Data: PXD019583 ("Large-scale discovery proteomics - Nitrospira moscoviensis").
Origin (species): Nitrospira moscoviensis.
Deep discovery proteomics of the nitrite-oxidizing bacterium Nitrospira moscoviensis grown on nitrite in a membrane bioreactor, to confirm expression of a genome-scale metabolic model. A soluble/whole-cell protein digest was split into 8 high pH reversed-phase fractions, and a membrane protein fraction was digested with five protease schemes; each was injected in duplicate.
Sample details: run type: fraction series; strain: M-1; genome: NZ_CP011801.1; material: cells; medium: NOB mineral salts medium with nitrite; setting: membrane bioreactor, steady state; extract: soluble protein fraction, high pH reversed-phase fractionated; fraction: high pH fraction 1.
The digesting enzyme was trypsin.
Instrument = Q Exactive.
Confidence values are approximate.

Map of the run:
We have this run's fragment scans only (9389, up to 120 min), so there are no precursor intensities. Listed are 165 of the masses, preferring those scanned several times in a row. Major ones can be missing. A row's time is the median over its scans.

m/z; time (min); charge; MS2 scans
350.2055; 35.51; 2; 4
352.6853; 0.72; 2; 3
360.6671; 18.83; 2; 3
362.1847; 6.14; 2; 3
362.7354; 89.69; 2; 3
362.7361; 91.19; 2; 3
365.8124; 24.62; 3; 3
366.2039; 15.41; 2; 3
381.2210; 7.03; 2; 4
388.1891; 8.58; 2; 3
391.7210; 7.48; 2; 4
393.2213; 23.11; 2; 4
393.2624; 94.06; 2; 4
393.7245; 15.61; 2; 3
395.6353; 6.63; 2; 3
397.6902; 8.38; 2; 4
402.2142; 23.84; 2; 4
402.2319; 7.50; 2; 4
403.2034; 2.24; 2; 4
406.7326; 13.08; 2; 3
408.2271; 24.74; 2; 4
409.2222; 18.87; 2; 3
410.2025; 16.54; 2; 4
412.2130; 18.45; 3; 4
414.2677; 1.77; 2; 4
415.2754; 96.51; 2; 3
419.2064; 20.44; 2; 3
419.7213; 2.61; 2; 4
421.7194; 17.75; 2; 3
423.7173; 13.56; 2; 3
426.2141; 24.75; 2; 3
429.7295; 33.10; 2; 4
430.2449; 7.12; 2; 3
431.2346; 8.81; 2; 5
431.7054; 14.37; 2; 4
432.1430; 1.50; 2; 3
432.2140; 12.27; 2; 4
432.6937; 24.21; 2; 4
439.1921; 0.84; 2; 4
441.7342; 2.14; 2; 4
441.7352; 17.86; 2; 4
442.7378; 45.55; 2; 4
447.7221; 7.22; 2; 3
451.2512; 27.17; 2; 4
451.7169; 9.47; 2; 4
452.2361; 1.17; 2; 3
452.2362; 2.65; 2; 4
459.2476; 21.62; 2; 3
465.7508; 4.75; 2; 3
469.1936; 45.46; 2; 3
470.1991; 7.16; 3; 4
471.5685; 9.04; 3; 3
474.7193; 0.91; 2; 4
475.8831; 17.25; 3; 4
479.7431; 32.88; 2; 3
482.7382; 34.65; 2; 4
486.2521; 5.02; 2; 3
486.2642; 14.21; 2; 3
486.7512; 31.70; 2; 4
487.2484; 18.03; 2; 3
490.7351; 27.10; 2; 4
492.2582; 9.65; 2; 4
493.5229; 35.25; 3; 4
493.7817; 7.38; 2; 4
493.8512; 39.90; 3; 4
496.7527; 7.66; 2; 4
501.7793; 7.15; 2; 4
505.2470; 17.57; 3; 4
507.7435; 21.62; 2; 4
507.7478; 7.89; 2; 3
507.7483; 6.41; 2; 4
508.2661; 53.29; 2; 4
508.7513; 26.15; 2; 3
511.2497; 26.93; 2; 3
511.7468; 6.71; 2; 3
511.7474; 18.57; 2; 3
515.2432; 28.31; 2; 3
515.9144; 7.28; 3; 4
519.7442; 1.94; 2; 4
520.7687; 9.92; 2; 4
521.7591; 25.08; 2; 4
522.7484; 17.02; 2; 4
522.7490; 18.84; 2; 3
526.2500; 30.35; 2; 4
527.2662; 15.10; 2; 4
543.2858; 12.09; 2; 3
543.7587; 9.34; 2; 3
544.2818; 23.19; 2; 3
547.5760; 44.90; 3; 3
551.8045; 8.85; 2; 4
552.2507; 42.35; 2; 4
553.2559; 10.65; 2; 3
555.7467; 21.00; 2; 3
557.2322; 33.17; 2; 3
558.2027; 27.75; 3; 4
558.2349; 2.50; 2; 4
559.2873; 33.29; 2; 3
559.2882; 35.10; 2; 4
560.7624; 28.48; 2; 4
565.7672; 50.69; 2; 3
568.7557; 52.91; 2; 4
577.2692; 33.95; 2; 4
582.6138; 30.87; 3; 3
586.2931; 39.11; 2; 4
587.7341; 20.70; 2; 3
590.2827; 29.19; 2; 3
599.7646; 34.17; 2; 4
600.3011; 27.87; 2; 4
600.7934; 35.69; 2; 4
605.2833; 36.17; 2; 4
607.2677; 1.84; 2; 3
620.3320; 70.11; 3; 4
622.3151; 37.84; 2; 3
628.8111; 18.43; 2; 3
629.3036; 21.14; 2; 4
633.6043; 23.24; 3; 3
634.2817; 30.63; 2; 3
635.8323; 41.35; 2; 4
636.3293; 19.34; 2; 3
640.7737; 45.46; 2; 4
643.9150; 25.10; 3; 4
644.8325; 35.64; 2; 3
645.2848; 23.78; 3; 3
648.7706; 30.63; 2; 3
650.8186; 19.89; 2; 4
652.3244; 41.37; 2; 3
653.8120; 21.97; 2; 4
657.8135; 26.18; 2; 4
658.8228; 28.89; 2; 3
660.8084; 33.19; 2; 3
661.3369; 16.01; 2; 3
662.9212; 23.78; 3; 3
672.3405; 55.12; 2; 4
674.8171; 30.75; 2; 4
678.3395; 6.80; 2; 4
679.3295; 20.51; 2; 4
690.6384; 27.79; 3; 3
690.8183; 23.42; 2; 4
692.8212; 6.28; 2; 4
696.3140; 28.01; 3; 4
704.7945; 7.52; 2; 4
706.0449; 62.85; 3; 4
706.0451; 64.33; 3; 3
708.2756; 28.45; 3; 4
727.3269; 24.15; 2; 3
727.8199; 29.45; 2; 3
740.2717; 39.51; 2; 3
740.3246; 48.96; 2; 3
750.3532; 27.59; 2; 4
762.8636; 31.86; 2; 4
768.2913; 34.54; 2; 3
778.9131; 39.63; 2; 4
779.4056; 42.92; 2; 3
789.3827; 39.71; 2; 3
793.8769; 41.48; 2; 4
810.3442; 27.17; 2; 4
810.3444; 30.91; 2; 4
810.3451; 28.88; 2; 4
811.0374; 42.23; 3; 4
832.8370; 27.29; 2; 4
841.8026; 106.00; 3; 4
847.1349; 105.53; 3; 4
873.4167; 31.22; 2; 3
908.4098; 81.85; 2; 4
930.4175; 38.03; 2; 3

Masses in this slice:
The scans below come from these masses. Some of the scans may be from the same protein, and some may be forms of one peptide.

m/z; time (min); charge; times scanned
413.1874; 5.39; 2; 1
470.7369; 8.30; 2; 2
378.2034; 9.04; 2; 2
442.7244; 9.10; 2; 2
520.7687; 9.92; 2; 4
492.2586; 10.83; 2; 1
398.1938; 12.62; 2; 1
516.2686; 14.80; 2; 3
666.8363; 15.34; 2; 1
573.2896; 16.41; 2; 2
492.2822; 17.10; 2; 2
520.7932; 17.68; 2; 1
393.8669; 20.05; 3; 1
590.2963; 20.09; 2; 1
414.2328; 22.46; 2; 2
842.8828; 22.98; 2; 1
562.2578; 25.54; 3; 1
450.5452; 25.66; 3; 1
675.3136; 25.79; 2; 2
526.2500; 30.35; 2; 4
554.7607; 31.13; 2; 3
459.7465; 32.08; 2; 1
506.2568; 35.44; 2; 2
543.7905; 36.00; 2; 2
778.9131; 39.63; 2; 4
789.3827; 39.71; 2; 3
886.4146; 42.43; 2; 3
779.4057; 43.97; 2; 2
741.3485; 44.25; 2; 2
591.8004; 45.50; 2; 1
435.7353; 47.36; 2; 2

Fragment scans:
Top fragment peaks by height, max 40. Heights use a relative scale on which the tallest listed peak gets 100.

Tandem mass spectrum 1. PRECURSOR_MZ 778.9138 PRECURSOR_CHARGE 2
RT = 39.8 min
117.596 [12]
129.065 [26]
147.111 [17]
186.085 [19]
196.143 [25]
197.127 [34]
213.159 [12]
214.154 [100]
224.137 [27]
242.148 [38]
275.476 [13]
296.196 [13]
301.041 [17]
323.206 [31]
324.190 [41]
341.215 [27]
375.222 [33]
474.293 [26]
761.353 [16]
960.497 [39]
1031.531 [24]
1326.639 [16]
Interpretation: QIVANAGGEGSVVVEK
Confidence: high
Annotation:
147.111	y1
375.222	y3
474.293	y4
960.497	y10
1031.531	y11
242.148	b2
341.215	b3
224.137	b2-H2O
323.206	b3-H2O
324.190	b3-NH3
214.154	a2
129.065	internal-AG
186.085	internal-AN
213.159	internal-IV

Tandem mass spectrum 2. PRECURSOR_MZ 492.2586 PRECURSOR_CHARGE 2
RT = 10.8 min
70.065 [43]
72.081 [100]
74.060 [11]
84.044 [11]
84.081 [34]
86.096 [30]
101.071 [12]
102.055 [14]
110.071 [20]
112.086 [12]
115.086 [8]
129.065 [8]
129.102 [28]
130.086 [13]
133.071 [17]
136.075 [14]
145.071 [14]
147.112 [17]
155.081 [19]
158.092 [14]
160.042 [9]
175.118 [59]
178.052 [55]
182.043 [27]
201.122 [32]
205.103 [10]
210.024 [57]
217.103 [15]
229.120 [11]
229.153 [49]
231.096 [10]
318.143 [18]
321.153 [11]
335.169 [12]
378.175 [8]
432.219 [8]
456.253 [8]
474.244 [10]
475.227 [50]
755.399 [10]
Interpretation: VEDALHATK
Confidence: high
Annotation:
147.112	y1
456.253	y4
755.399	y7
229.120	b2
129.102	y1-H2O
130.086	y1-NH3
201.122	a2
72.081	immonium V
74.060	immonium T
84.044	immonium E-H2O
84.081	immonium K-NH3
86.096	immonium L/I
102.055	immonium E
110.071	immonium H

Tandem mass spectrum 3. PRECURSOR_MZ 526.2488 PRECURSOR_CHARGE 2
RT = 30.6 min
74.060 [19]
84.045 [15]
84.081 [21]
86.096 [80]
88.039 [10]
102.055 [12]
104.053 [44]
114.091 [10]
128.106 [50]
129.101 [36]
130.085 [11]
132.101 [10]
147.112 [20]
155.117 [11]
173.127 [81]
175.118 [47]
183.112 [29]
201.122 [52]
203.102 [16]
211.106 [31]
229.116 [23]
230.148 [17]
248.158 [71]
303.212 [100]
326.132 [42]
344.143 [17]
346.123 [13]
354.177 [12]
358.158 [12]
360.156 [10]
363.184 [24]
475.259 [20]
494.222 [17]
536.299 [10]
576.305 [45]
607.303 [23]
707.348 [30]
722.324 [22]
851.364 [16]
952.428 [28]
Interpretation: VTEDLMDTK
Confidence: very high
Annotation:
147.112	y1
248.158	y2
363.184	y3
494.222	y4
607.303	y5
722.324	y6
851.364	y7
952.428	y8
201.122	b2
129.101	y1-H2O
130.085	y1-NH3
230.148	y2-H2O
183.112	b2-H2O
173.127	a2
229.116	internal-DL
346.123	internal-TED
358.158	internal-EDL
360.156	internal-DLM
74.060	immonium T
84.045	immonium E-H2O
84.081	immonium K-NH3
86.096	immonium L/I
88.039	immonium D
102.055	immonium E
104.053	immonium M

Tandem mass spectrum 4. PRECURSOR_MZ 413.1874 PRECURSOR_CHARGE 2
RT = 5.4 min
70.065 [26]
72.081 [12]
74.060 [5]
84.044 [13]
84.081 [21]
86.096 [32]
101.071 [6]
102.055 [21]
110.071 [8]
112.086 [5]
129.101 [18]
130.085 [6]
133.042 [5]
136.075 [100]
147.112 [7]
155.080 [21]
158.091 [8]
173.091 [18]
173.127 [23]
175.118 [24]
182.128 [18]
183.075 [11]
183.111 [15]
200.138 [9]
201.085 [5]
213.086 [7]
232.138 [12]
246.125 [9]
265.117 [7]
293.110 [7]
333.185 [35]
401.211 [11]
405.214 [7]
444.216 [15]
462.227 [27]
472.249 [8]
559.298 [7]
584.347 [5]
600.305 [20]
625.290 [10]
Interpretation: EAYETGR
Confidence: very high
Annotation:
175.118	y1
232.138	y2
333.185	y3
462.227	y4
625.290	y5
201.085	b2
158.091	y1-NH3
444.216	y4-H2O
183.075	b2-H2O
102.055	a1
173.091	a2
265.117	internal-YE-CO
293.110	internal-YE
74.060	immonium T
84.044	immonium E-H2O
112.086	immonium R-NH3
136.075	immonium Y

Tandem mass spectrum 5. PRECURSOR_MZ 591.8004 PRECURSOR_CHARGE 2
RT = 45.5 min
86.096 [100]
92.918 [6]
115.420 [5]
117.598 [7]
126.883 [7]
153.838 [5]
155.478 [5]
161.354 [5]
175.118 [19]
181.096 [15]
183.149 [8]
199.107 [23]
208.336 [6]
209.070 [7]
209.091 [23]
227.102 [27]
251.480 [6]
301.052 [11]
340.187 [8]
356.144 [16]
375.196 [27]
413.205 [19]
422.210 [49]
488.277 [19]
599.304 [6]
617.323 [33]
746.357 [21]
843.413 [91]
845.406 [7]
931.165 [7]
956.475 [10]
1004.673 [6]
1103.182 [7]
Interpretation: EPLPEEIAER
Confidence: very high
Annotation:
175.118	y1
375.196	y3
488.277	y4
617.323	y5
746.357	y6
843.413	y7
422.210	y7++
227.102	b2
340.187	b3
599.304	y5-H2O
413.205	y7-H2O++
209.091	b2-H2O
199.107	a2
356.144	internal-PEE
86.096	immonium L/I

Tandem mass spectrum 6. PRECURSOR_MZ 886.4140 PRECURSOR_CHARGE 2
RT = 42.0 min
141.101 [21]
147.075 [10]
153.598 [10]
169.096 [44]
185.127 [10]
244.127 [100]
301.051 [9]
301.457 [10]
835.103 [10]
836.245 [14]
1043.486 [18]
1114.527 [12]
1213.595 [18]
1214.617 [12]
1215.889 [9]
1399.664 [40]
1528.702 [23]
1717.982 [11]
Interpretation: LAETVEREDAVADEPAG
Confidence: high
Annotation:
147.075	y2
244.127	y3
185.127	b2
1043.486	b9
1114.527	b10
1213.595	b11
1399.664	b13
1528.702	b14
141.101	internal-PA-CO
169.096	internal-PA

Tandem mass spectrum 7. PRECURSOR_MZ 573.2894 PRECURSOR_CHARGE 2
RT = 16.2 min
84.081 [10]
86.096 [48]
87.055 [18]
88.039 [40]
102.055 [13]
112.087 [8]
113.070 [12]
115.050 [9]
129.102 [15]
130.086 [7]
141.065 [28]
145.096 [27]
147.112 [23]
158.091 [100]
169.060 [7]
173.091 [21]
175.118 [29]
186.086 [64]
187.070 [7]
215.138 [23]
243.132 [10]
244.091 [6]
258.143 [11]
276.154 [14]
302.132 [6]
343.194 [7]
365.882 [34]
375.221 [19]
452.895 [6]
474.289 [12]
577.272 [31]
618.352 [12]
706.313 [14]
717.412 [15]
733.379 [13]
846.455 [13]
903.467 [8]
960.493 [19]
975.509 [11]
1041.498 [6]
Compared with scan 1, the neutral mass is about 411.25 Da lighter. The peaks in common include that scan's y1, y3, y4 and y10.
Interpretation: NAGGEGSVVVEK
Confidence: very high
Annotation:
147.112	y1
276.154	y2
375.221	y3
474.289	y4
717.412	y7
846.455	y8
903.467	y9
960.493	y10
186.086	b2
129.102	y1-H2O
130.086	y1-NH3
258.143	y2-H2O
169.060	b2-NH3
87.055	a1
158.091	a2
115.050	internal-GG
187.070	internal-GE
244.091	internal-GGE
343.194	internal-GSVV
84.081	immonium K-NH3
102.055	immonium E

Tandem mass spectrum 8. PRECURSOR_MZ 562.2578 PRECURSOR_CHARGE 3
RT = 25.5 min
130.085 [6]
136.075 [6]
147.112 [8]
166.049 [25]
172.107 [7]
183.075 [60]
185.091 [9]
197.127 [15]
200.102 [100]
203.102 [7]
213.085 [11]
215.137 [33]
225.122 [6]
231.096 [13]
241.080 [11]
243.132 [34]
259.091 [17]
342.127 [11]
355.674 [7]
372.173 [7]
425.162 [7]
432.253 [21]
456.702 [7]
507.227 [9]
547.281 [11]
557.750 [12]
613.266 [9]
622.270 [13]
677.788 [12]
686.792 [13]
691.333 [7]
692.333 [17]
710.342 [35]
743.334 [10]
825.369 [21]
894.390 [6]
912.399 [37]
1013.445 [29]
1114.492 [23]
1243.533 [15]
Interpretation: AQIEETTSDYDREK
Confidence: very high
Annotation:
147.112	y1
432.253	y3
547.281	y4
710.342	y5
355.674	y5++
825.369	y6
912.399	y7
456.702	y7++
1013.445	y8
507.227	y8++
1114.492	y9
557.750	y9++
1243.533	y10
622.270	y10++
686.792	y11++
743.334	y12++
200.102	b2
130.085	y1-NH3
692.333	y5-H2O
894.390	y7-H2O
613.266	y10-H2O++
677.788	y11-H2O++
183.075	b2-NH3
172.107	a2
185.091	internal-TT-H2O
203.102	internal-TT
213.085	internal-ET-H2O
215.137	internal-IE-CO
225.122	internal-IE-H2O
231.096	internal-ET
241.080	internal-EE-H2O
243.132	internal-IE
259.091	internal-EE
372.173	internal-IEE
136.075	immonium Y

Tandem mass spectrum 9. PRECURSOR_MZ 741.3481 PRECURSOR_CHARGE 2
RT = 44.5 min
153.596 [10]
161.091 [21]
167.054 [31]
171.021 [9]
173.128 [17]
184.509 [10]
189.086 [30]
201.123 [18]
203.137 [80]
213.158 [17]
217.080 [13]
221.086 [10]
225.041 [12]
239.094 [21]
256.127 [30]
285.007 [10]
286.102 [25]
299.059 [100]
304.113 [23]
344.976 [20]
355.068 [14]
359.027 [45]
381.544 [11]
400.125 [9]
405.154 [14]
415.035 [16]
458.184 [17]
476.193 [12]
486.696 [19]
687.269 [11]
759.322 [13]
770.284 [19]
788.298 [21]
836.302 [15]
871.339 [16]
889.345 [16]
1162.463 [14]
Interpretation: TSDTAGDGTTTATVLA
Confidence: high
Annotation:
203.137	y2
189.086	b2
304.113	b3
405.154	b4
476.193	b5
286.102	b3-H2O
458.184	b5-H2O
687.269	b8-H2O
788.298	b9-H2O
889.345	b10-H2O
1162.463	b13-H2O
161.091	a2

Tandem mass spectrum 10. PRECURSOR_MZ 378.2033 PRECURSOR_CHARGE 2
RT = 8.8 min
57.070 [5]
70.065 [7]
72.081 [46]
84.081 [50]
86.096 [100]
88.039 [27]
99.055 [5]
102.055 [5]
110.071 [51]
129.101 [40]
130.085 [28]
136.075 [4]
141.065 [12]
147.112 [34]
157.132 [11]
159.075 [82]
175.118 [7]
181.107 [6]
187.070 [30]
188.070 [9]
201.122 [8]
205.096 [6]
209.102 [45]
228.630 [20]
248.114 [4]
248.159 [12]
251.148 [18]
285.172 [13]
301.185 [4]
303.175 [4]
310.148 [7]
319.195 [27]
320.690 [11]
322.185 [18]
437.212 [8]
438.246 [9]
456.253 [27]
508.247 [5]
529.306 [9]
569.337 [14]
Interpretation: DALHATK
Confidence: very high
Annotation:
147.112	y1
248.159	y2
319.195	y3
456.253	y4
228.630	y4++
569.337	y5
285.172	y5++
320.690	y6++
187.070	b2
437.212	b4
508.247	b5
129.101	y1-H2O
130.085	y1-NH3
301.185	y3-H2O
438.246	y4-H2O
88.039	a1
159.075	a2
181.107	internal-HA-CO
209.102	internal-HA
251.148	internal-LH
310.148	internal-HAT
322.185	internal-ALH
84.081	immonium K-NH3
86.096	immonium L/I
110.071	immonium H

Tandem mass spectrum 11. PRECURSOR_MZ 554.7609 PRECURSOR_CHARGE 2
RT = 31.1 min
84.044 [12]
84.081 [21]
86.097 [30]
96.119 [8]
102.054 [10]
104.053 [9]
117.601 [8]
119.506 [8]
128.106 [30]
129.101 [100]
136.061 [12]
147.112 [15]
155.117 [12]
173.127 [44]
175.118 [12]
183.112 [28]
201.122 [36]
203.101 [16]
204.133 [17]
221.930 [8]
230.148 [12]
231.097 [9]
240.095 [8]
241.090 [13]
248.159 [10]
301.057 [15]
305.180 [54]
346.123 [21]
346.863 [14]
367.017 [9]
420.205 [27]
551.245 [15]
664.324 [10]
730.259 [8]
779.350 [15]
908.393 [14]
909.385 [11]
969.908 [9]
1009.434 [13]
Compared with scan 3, the neutral mass is about 57.02 Da heavier. The peaks in common include that scan's b2, y1 and y2. Shifted by that mass: that scan's y3 to 420.205, y4 to 551.245, y5 to 664.324, y6 to 779.350, y7 to 908.393.
Interpretation: VTEDLMD[Carbamidomethyl]TK
Confidence: moderate
Annotation:
147.112	y1
248.159	y2
420.205	y3
551.245	y4
664.324	y5
779.350	y6
908.393	y7
1009.434	y8
201.122	b2
129.101	y1-H2O
230.148	y2-H2O
183.112	b2-H2O
173.127	a2
346.123	internal-TED
84.044	immonium E-H2O
84.081	immonium K-NH3
86.097	immonium L/I
102.054	immonium E
104.053	immonium M

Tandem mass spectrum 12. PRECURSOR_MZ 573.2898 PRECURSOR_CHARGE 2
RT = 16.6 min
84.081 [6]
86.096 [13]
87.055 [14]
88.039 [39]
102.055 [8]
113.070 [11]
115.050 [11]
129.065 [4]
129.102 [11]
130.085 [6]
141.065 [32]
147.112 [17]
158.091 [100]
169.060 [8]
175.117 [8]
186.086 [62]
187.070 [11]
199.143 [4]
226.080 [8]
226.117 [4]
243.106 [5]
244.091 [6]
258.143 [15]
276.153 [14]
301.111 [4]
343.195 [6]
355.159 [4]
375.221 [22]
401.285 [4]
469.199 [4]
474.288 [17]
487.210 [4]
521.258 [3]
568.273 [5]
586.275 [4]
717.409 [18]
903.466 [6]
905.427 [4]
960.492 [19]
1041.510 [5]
The same precursor as scan 7 and at about the same time. Shared peaks include that scan's b2, y1, y2, y3, y4, y7, y9 and y10.
Interpretation: NAGGEGSVVVEK
Confidence: very high
Annotation:
147.112	y1
276.153	y2
375.221	y3
474.288	y4
717.409	y7
903.466	y9
960.492	y10
186.086	b2
243.106	b3
129.102	y1-H2O
130.085	y1-NH3
258.143	y2-H2O
169.060	b2-NH3
226.080	b3-NH3
87.055	a1
158.091	a2
115.050	internal-GG
129.065	internal-AG
187.070	internal-GE
199.143	internal-VV
244.091	internal-GGE
301.111	internal-GGEG
343.195	internal-GSVV
84.081	immonium K-NH3
102.055	immonium E

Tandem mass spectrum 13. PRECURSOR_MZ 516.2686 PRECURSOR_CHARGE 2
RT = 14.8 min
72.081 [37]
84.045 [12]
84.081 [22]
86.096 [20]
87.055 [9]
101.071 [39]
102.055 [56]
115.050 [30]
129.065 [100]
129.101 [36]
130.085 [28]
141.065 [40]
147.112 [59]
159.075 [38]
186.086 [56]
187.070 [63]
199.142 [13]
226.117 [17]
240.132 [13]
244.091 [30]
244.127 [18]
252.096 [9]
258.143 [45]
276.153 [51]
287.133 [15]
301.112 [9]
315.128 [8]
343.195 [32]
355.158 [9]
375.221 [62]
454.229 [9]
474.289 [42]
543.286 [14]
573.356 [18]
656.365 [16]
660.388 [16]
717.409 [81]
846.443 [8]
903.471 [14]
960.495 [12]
Against scan 7, this peptide measures about 114.04 Da lighter. Recurring here: that scan's y1, y2, y3, y4, y7, y8, y9 and y10.
Interpretation: AGGEGSVVVEK
Confidence: very high
Annotation:
147.112	y1
276.153	y2
375.221	y3
474.289	y4
573.356	y5
660.388	y6
717.409	y7
846.443	y8
903.471	y9
960.495	y10
129.065	b2
186.086	b3
315.128	b4
129.101	y1-H2O
130.085	y1-NH3
258.143	y2-H2O
101.071	a2
287.133	a4
87.055	internal-GG-CO
115.050	internal-GG
159.075	internal-GE-CO
187.070	internal-GE
199.142	internal-VV
226.117	internal-GSV-H2O
244.091	internal-GGE
244.127	internal-GSV
301.112	internal-GGEG
343.195	internal-GSVV
72.081	immonium V
84.045	immonium E-H2O
84.081	immonium K-NH3
102.055	immonium E

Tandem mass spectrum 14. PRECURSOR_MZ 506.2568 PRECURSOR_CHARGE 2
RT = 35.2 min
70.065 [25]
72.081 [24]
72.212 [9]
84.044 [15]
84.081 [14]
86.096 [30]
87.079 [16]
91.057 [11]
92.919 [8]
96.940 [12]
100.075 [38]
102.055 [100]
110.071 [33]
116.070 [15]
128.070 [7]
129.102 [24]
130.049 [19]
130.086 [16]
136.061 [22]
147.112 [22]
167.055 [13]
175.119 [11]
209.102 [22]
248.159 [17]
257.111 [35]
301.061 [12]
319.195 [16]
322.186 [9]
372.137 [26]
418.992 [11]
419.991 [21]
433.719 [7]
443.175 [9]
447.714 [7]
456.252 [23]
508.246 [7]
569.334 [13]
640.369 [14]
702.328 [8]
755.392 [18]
Compared with scan 2, this peptide measures about 28.00 Da heavier. Recurring here: scan 2's y1, y4 and y7. Shifted by that mass: that scan's b2 to 257.111.
Interpretation: [Formyl]-VEDALHATK
Confidence: high
Annotation:
147.112	y1
248.159	y2
319.195	y3
456.252	y4
569.334	y5
640.369	y6
755.392	y7
128.070	b1
257.111	b2
372.137	b3
443.175	b4
129.102	y1-H2O
130.086	y1-NH3
433.719	y8-H2O++
100.075	a1
209.102	internal-HA
322.186	internal-ALH
72.081	immonium V
84.044	immonium E-H2O
84.081	immonium K-NH3
86.096	immonium L/I
102.055	immonium E
110.071	immonium H

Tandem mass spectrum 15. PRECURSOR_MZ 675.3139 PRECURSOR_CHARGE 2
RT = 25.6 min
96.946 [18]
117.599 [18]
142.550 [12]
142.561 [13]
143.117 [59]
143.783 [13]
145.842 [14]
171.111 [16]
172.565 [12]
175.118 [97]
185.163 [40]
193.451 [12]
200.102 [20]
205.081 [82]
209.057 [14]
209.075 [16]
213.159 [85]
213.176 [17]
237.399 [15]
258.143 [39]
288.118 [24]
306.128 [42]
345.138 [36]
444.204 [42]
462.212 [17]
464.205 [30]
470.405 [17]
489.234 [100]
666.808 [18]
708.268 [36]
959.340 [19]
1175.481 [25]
Interpretation: GISDLRDESSDR
Confidence: very high
Annotation:
175.118	y1
464.205	y4
708.268	y6
489.234	y8++
171.111	b2
258.143	b3
143.117	a2
666.808	parent-NH3++

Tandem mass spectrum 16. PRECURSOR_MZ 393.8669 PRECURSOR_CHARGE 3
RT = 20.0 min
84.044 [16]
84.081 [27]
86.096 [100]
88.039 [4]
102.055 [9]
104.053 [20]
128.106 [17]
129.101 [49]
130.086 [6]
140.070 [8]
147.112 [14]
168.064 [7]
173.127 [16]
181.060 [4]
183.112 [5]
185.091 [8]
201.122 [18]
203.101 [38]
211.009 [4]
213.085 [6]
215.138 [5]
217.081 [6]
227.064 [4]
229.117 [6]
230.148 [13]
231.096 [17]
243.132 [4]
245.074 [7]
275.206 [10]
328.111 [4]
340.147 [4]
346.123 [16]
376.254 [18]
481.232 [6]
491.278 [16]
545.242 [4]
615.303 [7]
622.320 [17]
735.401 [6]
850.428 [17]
Relative to scan 3, this peptide measures about 128.10 Da heavier. Shared peaks include scan 3's b2 and y1. Moved by the same mass: scan 3's y2 to 376.254 (y3 here), y3 to 491.278 (y4 here), y4 to 622.320 (y5 here), y5 to 735.401 (y6 here), y6 to 850.428 (y7 here).
Interpretation: VTEDLMDTKK
Confidence: very high
Annotation:
147.112	y1
275.206	y2
376.254	y3
491.278	y4
622.320	y5
735.401	y6
850.428	y7
201.122	b2
129.101	y1-H2O
130.086	y1-NH3
481.232	y8-H2O++
183.112	b2-H2O
173.127	a2
203.101	internal-TE-CO
213.085	internal-TE-H2O
217.081	internal-DT
227.064	internal-ED-H2O
229.117	internal-DL
230.148	internal-TK
231.096	internal-TE
245.074	internal-ED
328.111	internal-TED-H2O
346.123	internal-TED
84.044	immonium E-H2O
84.081	immonium K-NH3
86.096	immonium L/I
88.039	immonium D
102.055	immonium E
104.053	immonium M

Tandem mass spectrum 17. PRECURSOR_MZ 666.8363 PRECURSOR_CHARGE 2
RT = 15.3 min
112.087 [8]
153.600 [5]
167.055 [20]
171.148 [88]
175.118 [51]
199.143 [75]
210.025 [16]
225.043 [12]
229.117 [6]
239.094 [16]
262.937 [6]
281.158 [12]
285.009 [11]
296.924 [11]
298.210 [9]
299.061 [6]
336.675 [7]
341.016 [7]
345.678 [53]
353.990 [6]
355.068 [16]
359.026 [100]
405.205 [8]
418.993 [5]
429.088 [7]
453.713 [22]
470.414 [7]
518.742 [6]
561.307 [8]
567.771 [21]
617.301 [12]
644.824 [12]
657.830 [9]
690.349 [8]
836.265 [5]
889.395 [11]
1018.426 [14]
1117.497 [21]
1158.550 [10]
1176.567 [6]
Interpretation: VVVETDERTER
Confidence: very high
Annotation:
175.118	y1
405.205	y3
561.307	y4
690.349	y5
345.678	y5++
453.713	y7++
567.771	y9++
617.301	y10++
199.143	b2
298.210	b3
1158.550	b10
336.675	y5-H2O++
889.395	y7-NH3
1018.426	y8-NH3
1117.497	y9-NH3
171.148	a2
657.830	parent-H2O++
229.117	internal-VE
112.087	immonium R-NH3

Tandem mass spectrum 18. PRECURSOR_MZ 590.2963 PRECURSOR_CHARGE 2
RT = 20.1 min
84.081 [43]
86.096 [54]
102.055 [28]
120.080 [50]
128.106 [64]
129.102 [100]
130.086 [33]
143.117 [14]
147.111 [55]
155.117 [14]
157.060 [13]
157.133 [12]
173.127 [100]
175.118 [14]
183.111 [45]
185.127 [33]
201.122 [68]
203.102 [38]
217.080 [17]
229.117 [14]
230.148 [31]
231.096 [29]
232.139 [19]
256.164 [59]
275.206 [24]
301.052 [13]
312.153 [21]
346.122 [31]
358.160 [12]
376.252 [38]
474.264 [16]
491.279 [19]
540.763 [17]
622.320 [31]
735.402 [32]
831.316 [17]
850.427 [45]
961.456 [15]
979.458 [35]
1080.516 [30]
The same neutral mass as scan 16, at another charge and at about the same time. Shared peaks include scan 16's b2, y1, y2, y3, y4, y5, y6 and y7.
Interpretation: VTEDLMDTKK
Confidence: very high
Annotation:
147.111	y1
275.206	y2
376.252	y3
491.279	y4
622.320	y5
735.402	y6
850.427	y7
1080.516	y9
540.763	y9++
201.122	b2
129.102	y1-H2O
130.086	y1-NH3
961.456	y8-H2O
183.111	b2-H2O
312.153	b3-H2O
173.127	a2
203.102	internal-TE-CO
217.080	internal-DT
229.117	internal-DL
230.148	internal-TK
231.096	internal-TE
346.122	internal-TED
358.160	internal-EDL
84.081	immonium K-NH3
86.096	immonium L/I
102.055	immonium E

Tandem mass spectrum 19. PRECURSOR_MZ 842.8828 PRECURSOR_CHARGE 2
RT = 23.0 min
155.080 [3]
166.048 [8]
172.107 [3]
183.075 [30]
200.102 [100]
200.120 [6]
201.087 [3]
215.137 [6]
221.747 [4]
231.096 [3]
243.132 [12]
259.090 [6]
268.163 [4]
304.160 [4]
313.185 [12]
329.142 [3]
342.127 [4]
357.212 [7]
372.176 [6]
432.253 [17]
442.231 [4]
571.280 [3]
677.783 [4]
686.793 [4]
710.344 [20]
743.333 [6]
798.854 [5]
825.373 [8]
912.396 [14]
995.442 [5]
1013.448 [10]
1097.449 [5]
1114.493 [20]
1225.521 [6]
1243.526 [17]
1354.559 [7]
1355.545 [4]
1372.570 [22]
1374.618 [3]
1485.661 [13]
Same neutral mass as scan 8, at another charge, but 3 min earlier. The peaks in common include that scan's y5, y6, y7, y8, y9, y10, y11++ and y12++.
Interpretation: AQIEETTSDYDREK
Confidence: very high
Annotation:
432.253	y3
710.344	y5
825.373	y6
912.396	y7
1013.448	y8
1114.493	y9
1243.526	y10
1372.570	y11
686.793	y11++
1485.661	y12
743.333	y12++
200.102	b2
313.185	b3
442.231	b4
995.442	y8-H2O
1225.521	y10-H2O
1354.559	y11-H2O
1355.545	y11-NH3
677.783	y11-H2O++
798.854	y13-NH3++
183.075	b2-NH3
172.107	a2
215.137	internal-IE-CO
231.096	internal-ET
243.132	internal-IE
259.090	internal-EE
372.176	internal-IEE

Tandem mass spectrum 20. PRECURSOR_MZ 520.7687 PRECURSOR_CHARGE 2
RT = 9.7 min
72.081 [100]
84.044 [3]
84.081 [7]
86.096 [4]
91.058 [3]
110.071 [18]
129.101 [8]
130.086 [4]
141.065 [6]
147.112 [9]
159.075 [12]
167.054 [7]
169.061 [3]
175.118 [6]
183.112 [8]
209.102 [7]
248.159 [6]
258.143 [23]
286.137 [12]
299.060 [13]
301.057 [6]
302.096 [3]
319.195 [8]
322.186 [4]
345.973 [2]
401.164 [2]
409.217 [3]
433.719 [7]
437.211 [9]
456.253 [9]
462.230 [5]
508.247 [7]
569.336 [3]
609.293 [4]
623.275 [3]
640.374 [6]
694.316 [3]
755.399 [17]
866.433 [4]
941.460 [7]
Against scan 2, this peptide measures about 57.02 Da heavier. Shared peaks include that scan's y1, y4 and y7. Moved by the same mass: that scan's b2 to 286.137.
Interpretation: [Carbamidomethyl]-VEDALHATK
Confidence: low
Close rivals: VE[Carbamidomethyl]DALHATK, very low
Localization is not certain.
Annotation for the first candidate:
147.112	y1
248.159	y2
319.195	y3
456.253	y4
569.336	y5
640.374	y6
755.399	y7
286.137	b2
401.164	b3
130.086	y1-NH3
866.433	y8-H2O
433.719	y8-H2O++
129.101	a1
258.143	a2
209.102	internal-HA
322.186	internal-ALH
437.211	internal-DALH
72.081	immonium V
84.044	immonium E-H2O
84.081	immonium K-NH3
86.096	immonium L/I
110.071	immonium H

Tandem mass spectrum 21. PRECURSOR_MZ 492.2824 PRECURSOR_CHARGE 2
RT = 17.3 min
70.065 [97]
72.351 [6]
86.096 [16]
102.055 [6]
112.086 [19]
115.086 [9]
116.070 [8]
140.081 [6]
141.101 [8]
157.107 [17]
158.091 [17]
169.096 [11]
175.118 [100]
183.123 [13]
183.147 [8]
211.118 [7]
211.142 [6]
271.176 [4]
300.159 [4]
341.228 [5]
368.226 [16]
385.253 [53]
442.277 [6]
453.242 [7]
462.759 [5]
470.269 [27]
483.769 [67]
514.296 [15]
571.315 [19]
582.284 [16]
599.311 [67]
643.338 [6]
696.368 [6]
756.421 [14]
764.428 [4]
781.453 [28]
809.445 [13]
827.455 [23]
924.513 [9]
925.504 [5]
Interpretation: RALEEPIR
Confidence: very high
Annotation:
175.118	y1
385.253	y3
514.296	y4
643.338	y5
756.421	y6
827.455	y7
341.228	b3
470.269	b4
599.311	b5
300.159	b5++
696.368	b6
809.445	b7
157.107	y1-H2O
158.091	y1-NH3
271.176	y2-NH3
368.226	y3-NH3
211.118	b2-NH3
453.242	b4-NH3
582.284	b5-NH3
442.277	a4
571.315	a5
781.453	a7
483.769	parent-NH3++
183.147	internal-PI-CO
211.142	internal-PI
70.065	immonium P
86.096	immonium L/I
102.055	immonium E
112.086	immonium R-NH3

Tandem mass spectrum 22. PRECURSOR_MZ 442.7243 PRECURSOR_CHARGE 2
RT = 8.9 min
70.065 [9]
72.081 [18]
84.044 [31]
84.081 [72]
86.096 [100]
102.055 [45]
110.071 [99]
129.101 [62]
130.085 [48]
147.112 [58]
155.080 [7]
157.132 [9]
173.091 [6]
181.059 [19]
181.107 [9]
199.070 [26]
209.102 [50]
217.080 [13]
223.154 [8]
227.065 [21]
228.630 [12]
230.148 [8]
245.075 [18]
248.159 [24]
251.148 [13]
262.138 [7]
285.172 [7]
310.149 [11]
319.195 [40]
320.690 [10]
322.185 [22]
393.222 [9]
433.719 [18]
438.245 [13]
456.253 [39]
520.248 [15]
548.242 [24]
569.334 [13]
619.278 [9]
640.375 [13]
Compared with scan 10, this peptide measures about 129.04 Da heavier. Shared peaks include that scan's y1, y2, y3, y4, y4++, y5, y5++ and y6++.
Interpretation: EDALHATK
Confidence: very high
Annotation:
147.112	y1
248.159	y2
319.195	y3
456.253	y4
228.630	y4++
569.334	y5
285.172	y5++
640.375	y6
320.690	y6++
245.075	b2
129.101	y1-H2O
130.085	y1-NH3
230.148	y2-H2O
438.245	y4-H2O
227.065	b2-H2O
548.242	b5-H2O
619.278	b6-H2O
102.055	a1
217.080	a2
433.719	parent-H2O++
155.080	internal-AT-H2O
173.091	internal-AT
181.107	internal-HA-CO
209.102	internal-HA
223.154	internal-LH-CO
251.148	internal-LH
310.149	internal-HAT
322.185	internal-ALH
393.222	internal-ALHA
84.044	immonium E-H2O
84.081	immonium K-NH3
86.096	immonium L/I
110.071	immonium H

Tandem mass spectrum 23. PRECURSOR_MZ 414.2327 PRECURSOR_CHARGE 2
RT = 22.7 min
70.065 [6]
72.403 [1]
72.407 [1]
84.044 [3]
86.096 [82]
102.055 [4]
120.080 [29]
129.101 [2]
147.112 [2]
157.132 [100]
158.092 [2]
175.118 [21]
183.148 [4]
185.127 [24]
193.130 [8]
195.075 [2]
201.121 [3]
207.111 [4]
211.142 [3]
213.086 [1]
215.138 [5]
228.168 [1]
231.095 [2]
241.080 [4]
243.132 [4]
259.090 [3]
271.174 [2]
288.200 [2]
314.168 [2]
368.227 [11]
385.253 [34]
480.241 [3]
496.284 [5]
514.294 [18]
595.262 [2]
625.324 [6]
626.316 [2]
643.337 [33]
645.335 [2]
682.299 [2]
Compared with scan 21, this peptide measures about 156.10 Da lighter. The peaks in common include that scan's y1, y3, y4 and y5. Shifted by that mass: scan 21's b3 to 185.127 (b2 here), b4 to 314.168 (b3 here).
Interpretation: ALEEPIR
Confidence: very high
Annotation:
175.118	y1
288.200	y2
385.253	y3
514.294	y4
643.337	y5
185.127	b2
314.168	b3
158.092	y1-NH3
271.174	y2-NH3
368.227	y3-NH3
496.284	y4-H2O
625.324	y5-H2O
626.316	y5-NH3
157.132	a2
183.148	internal-PI-CO
211.142	internal-PI
215.138	internal-LE-CO
231.095	internal-EE-CO
241.080	internal-EE-H2O
243.132	internal-LE
259.090	internal-EE
70.065	immonium P
84.044	immonium E-H2O
86.096	immonium L/I
102.055	immonium E

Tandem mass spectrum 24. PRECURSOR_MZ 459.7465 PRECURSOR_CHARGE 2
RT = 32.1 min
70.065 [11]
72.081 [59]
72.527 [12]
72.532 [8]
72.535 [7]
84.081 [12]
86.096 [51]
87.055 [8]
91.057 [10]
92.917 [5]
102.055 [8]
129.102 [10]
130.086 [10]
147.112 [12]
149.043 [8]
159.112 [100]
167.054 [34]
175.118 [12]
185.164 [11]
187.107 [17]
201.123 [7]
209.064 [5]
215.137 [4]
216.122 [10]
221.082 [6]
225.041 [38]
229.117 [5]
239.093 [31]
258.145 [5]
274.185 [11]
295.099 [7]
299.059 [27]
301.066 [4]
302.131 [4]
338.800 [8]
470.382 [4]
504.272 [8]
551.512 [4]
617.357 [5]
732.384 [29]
Interpretation: SVDLTEVR
Confidence: very high
Annotation:
175.118	y1
274.185	y2
504.272	y4
617.357	y5
732.384	y6
187.107	b2
302.131	b3
159.112	a2
201.123	internal-DL-CO
215.137	internal-LT
229.117	internal-DL
72.081	immonium V
86.096	immonium L/I
102.055	immonium E

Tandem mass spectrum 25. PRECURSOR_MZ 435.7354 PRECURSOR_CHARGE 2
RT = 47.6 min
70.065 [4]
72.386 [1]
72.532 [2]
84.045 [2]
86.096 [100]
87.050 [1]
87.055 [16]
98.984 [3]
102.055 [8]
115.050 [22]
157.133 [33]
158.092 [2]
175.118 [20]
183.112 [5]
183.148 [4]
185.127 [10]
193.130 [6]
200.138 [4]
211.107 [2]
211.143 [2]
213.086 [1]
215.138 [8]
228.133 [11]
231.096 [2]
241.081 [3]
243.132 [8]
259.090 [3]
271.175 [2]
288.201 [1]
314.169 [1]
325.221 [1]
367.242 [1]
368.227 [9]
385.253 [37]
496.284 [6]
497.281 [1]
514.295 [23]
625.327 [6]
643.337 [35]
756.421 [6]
Against scan 23, the neutral mass is about 43.01 Da heavier. Shared peaks include that scan's y1, y2, y3, y4 and y5. Shifted by that mass: that scan's b2 to 228.133.
Interpretation: [Carbamyl]-ALEEPIR
Confidence: high
Annotation:
175.118	y1
288.201	y2
385.253	y3
514.295	y4
643.337	y5
756.421	y6
115.050	b1
228.133	b2
158.092	y1-NH3
271.175	y2-NH3
367.242	y3-H2O
368.227	y3-NH3
496.284	y4-H2O
625.327	y5-H2O
87.055	a1
200.138	a2
183.148	internal-PI-CO
211.143	internal-PI
215.138	internal-LE-CO
231.096	internal-EE-CO
241.081	internal-EE-H2O
243.132	internal-LE
259.090	internal-EE
70.065	immonium P
84.045	immonium E-H2O
86.096	immonium L/I
102.055	immonium E

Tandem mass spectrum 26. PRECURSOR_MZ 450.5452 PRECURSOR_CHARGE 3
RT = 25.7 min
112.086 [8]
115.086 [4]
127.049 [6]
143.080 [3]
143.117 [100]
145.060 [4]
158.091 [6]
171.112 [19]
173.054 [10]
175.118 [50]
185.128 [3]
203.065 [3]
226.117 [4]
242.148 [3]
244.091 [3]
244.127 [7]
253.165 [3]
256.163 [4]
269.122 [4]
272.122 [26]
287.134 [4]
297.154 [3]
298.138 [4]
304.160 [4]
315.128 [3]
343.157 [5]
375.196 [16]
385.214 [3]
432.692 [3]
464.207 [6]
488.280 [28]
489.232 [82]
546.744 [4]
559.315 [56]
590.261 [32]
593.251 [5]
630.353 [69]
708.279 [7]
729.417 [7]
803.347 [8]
Same neutral mass as scan 15, at another charge and at about the same time. Recurring here: that scan's b2, y1, y4, y6 and y8++.
Interpretation: GISDLRDESSDR
Confidence: very high
Annotation:
175.118	y1
464.207	y4
593.251	y5
708.279	y6
432.692	y7++
489.232	y8++
546.744	y9++
590.261	y10++
171.112	b2
158.091	y1-NH3
143.117	a2
203.065	internal-SD
385.214	internal-DLR
112.086	immonium R-NH3
Probably co-isolated: GDVAALAER, 2+, precursor 451.24. Ions: b2 173.054, b3 272.122, y2 304.160, b4 343.157, y3 375.196, y4 488.280, y5 559.315, y6 630.353, y7 729.417

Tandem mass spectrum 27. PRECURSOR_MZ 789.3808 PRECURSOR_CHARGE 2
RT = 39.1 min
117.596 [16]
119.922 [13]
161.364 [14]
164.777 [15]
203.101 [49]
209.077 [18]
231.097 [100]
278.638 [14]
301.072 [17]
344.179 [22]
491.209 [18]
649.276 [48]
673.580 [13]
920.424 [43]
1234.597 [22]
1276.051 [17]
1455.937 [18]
Interpretation: TEISQVGTISAN[Deamidated]NDK
Confidence: low
Close rivals: TEISQVGTISANN[Deamidated]DK, low
Localization is not certain.
Annotation for the first candidate:
491.209	y4
649.276	y6
920.424	y9
1234.597	y12
231.097	b2
344.179	b3
203.101	a2

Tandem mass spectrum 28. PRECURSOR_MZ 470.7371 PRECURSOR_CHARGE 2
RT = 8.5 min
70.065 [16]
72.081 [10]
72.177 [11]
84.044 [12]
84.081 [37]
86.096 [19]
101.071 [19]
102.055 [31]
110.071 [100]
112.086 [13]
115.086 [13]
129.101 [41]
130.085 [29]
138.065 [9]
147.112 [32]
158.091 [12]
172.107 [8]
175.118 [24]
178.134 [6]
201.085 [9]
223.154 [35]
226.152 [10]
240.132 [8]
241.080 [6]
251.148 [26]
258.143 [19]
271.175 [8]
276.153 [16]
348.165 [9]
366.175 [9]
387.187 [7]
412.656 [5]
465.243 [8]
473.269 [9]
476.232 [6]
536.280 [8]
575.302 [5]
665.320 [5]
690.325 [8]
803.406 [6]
Interpretation: HLDVAEEK
Confidence: very high
Annotation:
147.112	y1
276.153	y2
476.232	y4
575.302	y5
690.325	y6
803.406	y7
251.148	b2
366.175	b3
465.243	b4
536.280	b5
665.320	b6
129.101	y1-H2O
130.085	y1-NH3
258.143	y2-H2O
387.187	y3-H2O
348.165	b3-H2O
223.154	a2
201.085	internal-AE
72.081	immonium V
84.044	immonium E-H2O
84.081	immonium K-NH3
86.096	immonium L/I
102.055	immonium E
110.071	immonium H

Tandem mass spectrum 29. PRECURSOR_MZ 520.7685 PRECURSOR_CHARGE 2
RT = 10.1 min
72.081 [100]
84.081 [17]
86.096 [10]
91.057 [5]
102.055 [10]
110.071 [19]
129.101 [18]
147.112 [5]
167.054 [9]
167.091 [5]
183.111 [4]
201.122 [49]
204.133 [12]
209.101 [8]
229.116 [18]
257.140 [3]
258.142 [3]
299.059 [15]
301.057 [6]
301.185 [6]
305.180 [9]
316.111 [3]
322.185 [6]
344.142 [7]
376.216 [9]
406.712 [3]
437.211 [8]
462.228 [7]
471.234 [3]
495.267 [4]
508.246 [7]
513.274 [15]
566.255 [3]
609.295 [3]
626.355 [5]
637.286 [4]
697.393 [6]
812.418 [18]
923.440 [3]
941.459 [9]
Interpretation: no peptide assigned

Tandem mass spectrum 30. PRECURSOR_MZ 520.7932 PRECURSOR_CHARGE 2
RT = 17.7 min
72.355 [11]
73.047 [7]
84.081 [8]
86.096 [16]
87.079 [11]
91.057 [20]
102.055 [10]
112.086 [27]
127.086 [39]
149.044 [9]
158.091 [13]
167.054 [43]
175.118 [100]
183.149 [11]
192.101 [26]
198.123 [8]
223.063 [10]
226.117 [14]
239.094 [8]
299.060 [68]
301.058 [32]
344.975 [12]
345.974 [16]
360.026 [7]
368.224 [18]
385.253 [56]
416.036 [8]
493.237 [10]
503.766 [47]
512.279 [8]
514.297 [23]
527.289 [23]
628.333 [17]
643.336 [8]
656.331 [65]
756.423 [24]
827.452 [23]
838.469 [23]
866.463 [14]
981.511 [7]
Against scan 21, the neutral mass is about 57.02 Da heavier. Recurring here: scan 21's y1, y3, y4, y5, y6 and y7. Shifted by that mass: scan 21's b4 to 527.289, b5 to 656.331, b7 to 866.463.
Interpretation: [Carbamidomethyl]-RALEEPIR
Confidence: high
Annotation:
175.118	y1
385.253	y3
514.297	y4
643.336	y5
756.423	y6
827.452	y7
527.289	b4
656.331	b5
866.463	b7
158.091	y1-NH3
368.224	y3-NH3
628.333	a5
838.469	a7
512.279	parent-NH3++
86.096	immonium L/I
102.055	immonium E
112.086	immonium R-NH3

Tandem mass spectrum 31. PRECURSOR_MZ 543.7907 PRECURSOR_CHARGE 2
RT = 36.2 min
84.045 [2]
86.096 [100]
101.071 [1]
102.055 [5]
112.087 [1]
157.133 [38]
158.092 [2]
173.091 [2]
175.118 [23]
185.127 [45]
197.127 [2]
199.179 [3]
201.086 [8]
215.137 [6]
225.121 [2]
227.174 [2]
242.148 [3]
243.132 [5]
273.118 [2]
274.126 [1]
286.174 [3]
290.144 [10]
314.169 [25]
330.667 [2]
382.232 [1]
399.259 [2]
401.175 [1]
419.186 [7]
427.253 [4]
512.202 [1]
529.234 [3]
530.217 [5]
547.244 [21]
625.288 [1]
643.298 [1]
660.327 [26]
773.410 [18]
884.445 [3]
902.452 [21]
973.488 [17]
Interpretation: IAELIQEDR
Confidence: very high
Annotation:
175.118	y1
290.144	y2
419.186	y3
547.244	y4
274.126	y4++
660.327	y5
330.667	y5++
773.410	y6
902.452	y7
973.488	y8
185.127	b2
314.169	b3
427.253	b4
158.092	y1-NH3
273.118	y2-NH3
401.175	y3-H2O
529.234	y4-H2O
530.217	y4-NH3
643.298	y5-NH3
884.445	y7-H2O
157.133	a2
286.174	a3
399.259	a4
173.091	internal-AE-CO
199.179	internal-LI-CO
201.086	internal-AE
215.137	internal-EL-CO
225.121	internal-EL-H2O
227.174	internal-LI
242.148	internal-IQ
243.132	internal-EL
84.045	immonium E-H2O
86.096	immonium L/I
101.071	immonium Q
102.055	immonium E
112.087	immonium R-NH3

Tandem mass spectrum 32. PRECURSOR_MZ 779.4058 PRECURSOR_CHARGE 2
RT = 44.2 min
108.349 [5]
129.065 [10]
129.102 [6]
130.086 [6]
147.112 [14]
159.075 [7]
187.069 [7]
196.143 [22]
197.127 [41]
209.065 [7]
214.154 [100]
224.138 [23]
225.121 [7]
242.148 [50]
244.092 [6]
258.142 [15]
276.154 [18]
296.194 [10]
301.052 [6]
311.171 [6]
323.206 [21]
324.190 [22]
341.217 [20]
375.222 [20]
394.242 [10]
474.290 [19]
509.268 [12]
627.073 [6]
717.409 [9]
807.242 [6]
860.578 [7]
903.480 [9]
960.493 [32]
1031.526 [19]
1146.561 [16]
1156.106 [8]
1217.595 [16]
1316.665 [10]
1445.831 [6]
Relative to scan 1, the neutral mass is about 0.98 Da heavier. The peaks in common include scan 1's b2, b3, y1, y3, y4, y10 and y11.
Interpretation: QIVAN[Deamidated]AGGEGSVVVEK
Confidence: very high
Annotation:
147.112	y1
276.154	y2
375.222	y3
474.290	y4
717.409	y7
903.480	y9
960.493	y10
1031.526	y11
1146.561	y12
1217.595	y13
1316.665	y14
242.148	b2
341.217	b3
129.102	y1-H2O
130.086	y1-NH3
258.142	y2-H2O
224.138	b2-H2O
225.121	b2-NH3
323.206	b3-H2O
324.190	b3-NH3
394.242	b4-H2O
509.268	b5-H2O
214.154	a2
129.065	internal-AG
159.075	internal-AN[Deamidated]-CO
187.069	internal-AN[Deamidated]
244.092	internal-N[Deamidated]AG

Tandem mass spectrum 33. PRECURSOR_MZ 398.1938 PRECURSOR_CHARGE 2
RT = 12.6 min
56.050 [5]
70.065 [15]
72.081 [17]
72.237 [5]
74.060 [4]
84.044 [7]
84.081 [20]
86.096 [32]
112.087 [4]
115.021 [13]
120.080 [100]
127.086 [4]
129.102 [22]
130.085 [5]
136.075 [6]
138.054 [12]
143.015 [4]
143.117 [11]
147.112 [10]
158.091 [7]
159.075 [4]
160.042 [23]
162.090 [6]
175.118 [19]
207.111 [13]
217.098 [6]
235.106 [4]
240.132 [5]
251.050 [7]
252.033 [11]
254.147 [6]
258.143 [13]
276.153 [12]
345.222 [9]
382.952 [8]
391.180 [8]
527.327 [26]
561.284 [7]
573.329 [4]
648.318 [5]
Interpretation: FSAVDEK
Confidence: very high
Annotation:
147.112	y1
276.153	y2
391.180	y3
561.284	y5
648.318	y6
235.106	b2
129.102	y1-H2O
130.085	y1-NH3
258.143	y2-H2O
217.098	b2-H2O
207.111	a2
72.081	immonium V
84.044	immonium E-H2O
84.081	immonium K-NH3
120.080	immonium F

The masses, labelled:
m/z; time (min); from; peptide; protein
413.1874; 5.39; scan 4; EAYETGR; gyrA
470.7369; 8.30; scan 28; HLDVAEEK; rpoD
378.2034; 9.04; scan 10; DALHATK; groEL
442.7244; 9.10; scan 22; EDALHATK; groEL
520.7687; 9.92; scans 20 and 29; [Carbamidomethyl]-VEDALHATK (site uncertain); groEL
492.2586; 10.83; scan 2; VEDALHATK; groEL
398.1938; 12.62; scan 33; FSAVDEK; ADP/GDP-polyphosphate phosphotransferase (A0A0K2GHC4)
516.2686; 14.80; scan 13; AGGEGSVVVEK; groEL
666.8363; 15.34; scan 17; VVVETDERTER; gyrA
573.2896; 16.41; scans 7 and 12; NAGGEGSVVVEK; groEL
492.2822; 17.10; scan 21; RALEEPIR; groEL
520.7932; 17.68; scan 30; [Carbamidomethyl]-RALEEPIR; groEL
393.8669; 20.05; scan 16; VTEDLMDTKK; Uncharacterized protein (A0A0K2G9Z6)
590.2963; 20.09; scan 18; VTEDLMDTKK; Uncharacterized protein (A0A0K2G9Z6)
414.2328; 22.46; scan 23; ALEEPIR; groEL
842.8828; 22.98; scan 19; AQIEETTSDYDREK; groEL
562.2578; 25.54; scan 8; AQIEETTSDYDREK; groEL
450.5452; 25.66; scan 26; GISDLRDESSDR; gyrA
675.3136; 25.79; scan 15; GISDLRDESSDR; gyrA
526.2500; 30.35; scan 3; VTEDLMDTK; Uncharacterized protein (A0A0K2G9Z6)
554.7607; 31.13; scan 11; VTEDLMD[Carbamidomethyl]TK (uncertain); Uncharacterized protein (A0A0K2G9Z6), if the peptide is right
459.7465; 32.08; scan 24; SVDLTEVR; ADP/GDP-polyphosphate phosphotransferase (A0A0K2GHC4)
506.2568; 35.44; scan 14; [Formyl]-VEDALHATK; groEL
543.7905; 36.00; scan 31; IAELIQEDR; gyrA
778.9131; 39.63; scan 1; QIVANAGGEGSVVVEK; groEL
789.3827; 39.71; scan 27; TEISQVGTISAN[Deamidated]NDK (site uncertain); groEL
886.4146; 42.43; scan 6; LAETVEREDAVADEPAG; gyrA
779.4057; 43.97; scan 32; QIVAN[Deamidated]AGGEGSVVVEK; groEL
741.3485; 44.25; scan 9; TSDTAGDGTTTATVLA; groEL
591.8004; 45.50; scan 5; EPLPEEIAER; rpoD
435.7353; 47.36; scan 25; [Carbamyl]-ALEEPIR; groEL

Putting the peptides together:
- Scans 1, 2, 7, 8, 9, 10, 12, 13, 14, 19, 20, 21, 22, 23, 25, 27, 30 and 32: 11 peptides of Chaperonin GroEL (groEL, A0A0K2G9S5). These scans cover residues 80-95, 141-155, 350-363, 395-403 and 443-466 of its 545 residues.
- Scans 3, 16 and 18: 2 peptides of Uncharacterized protein (NITMOv2_1266, A0A0K2G9Z6). These scans cover residues 62-71 of its 322 residues. Scan 11 may belong here too.
- Scans 4, 6, 15, 17, 26 and 31: 5 peptides of DNA gyrase subunit A (gyrA, A0A0K2G694). These scans cover residues 230-236, 245-255, 276-284, 287-298 and 808-824 of its 824 residues.
- Scans 5 and 28: 2 peptides of RNA polymerase sigma factor SigA (rpoD, A0A0K2G9K6). These scans cover residues 355-362 and 468-477 of its 605 residues.
- Scans 24 and 33: 2 peptides of ADP/GDP-polyphosphate phosphotransferase (NITMOv2_3951, A0A0K2GHC4). These scans cover residues 80-87 and 251-257 of its 337 residues.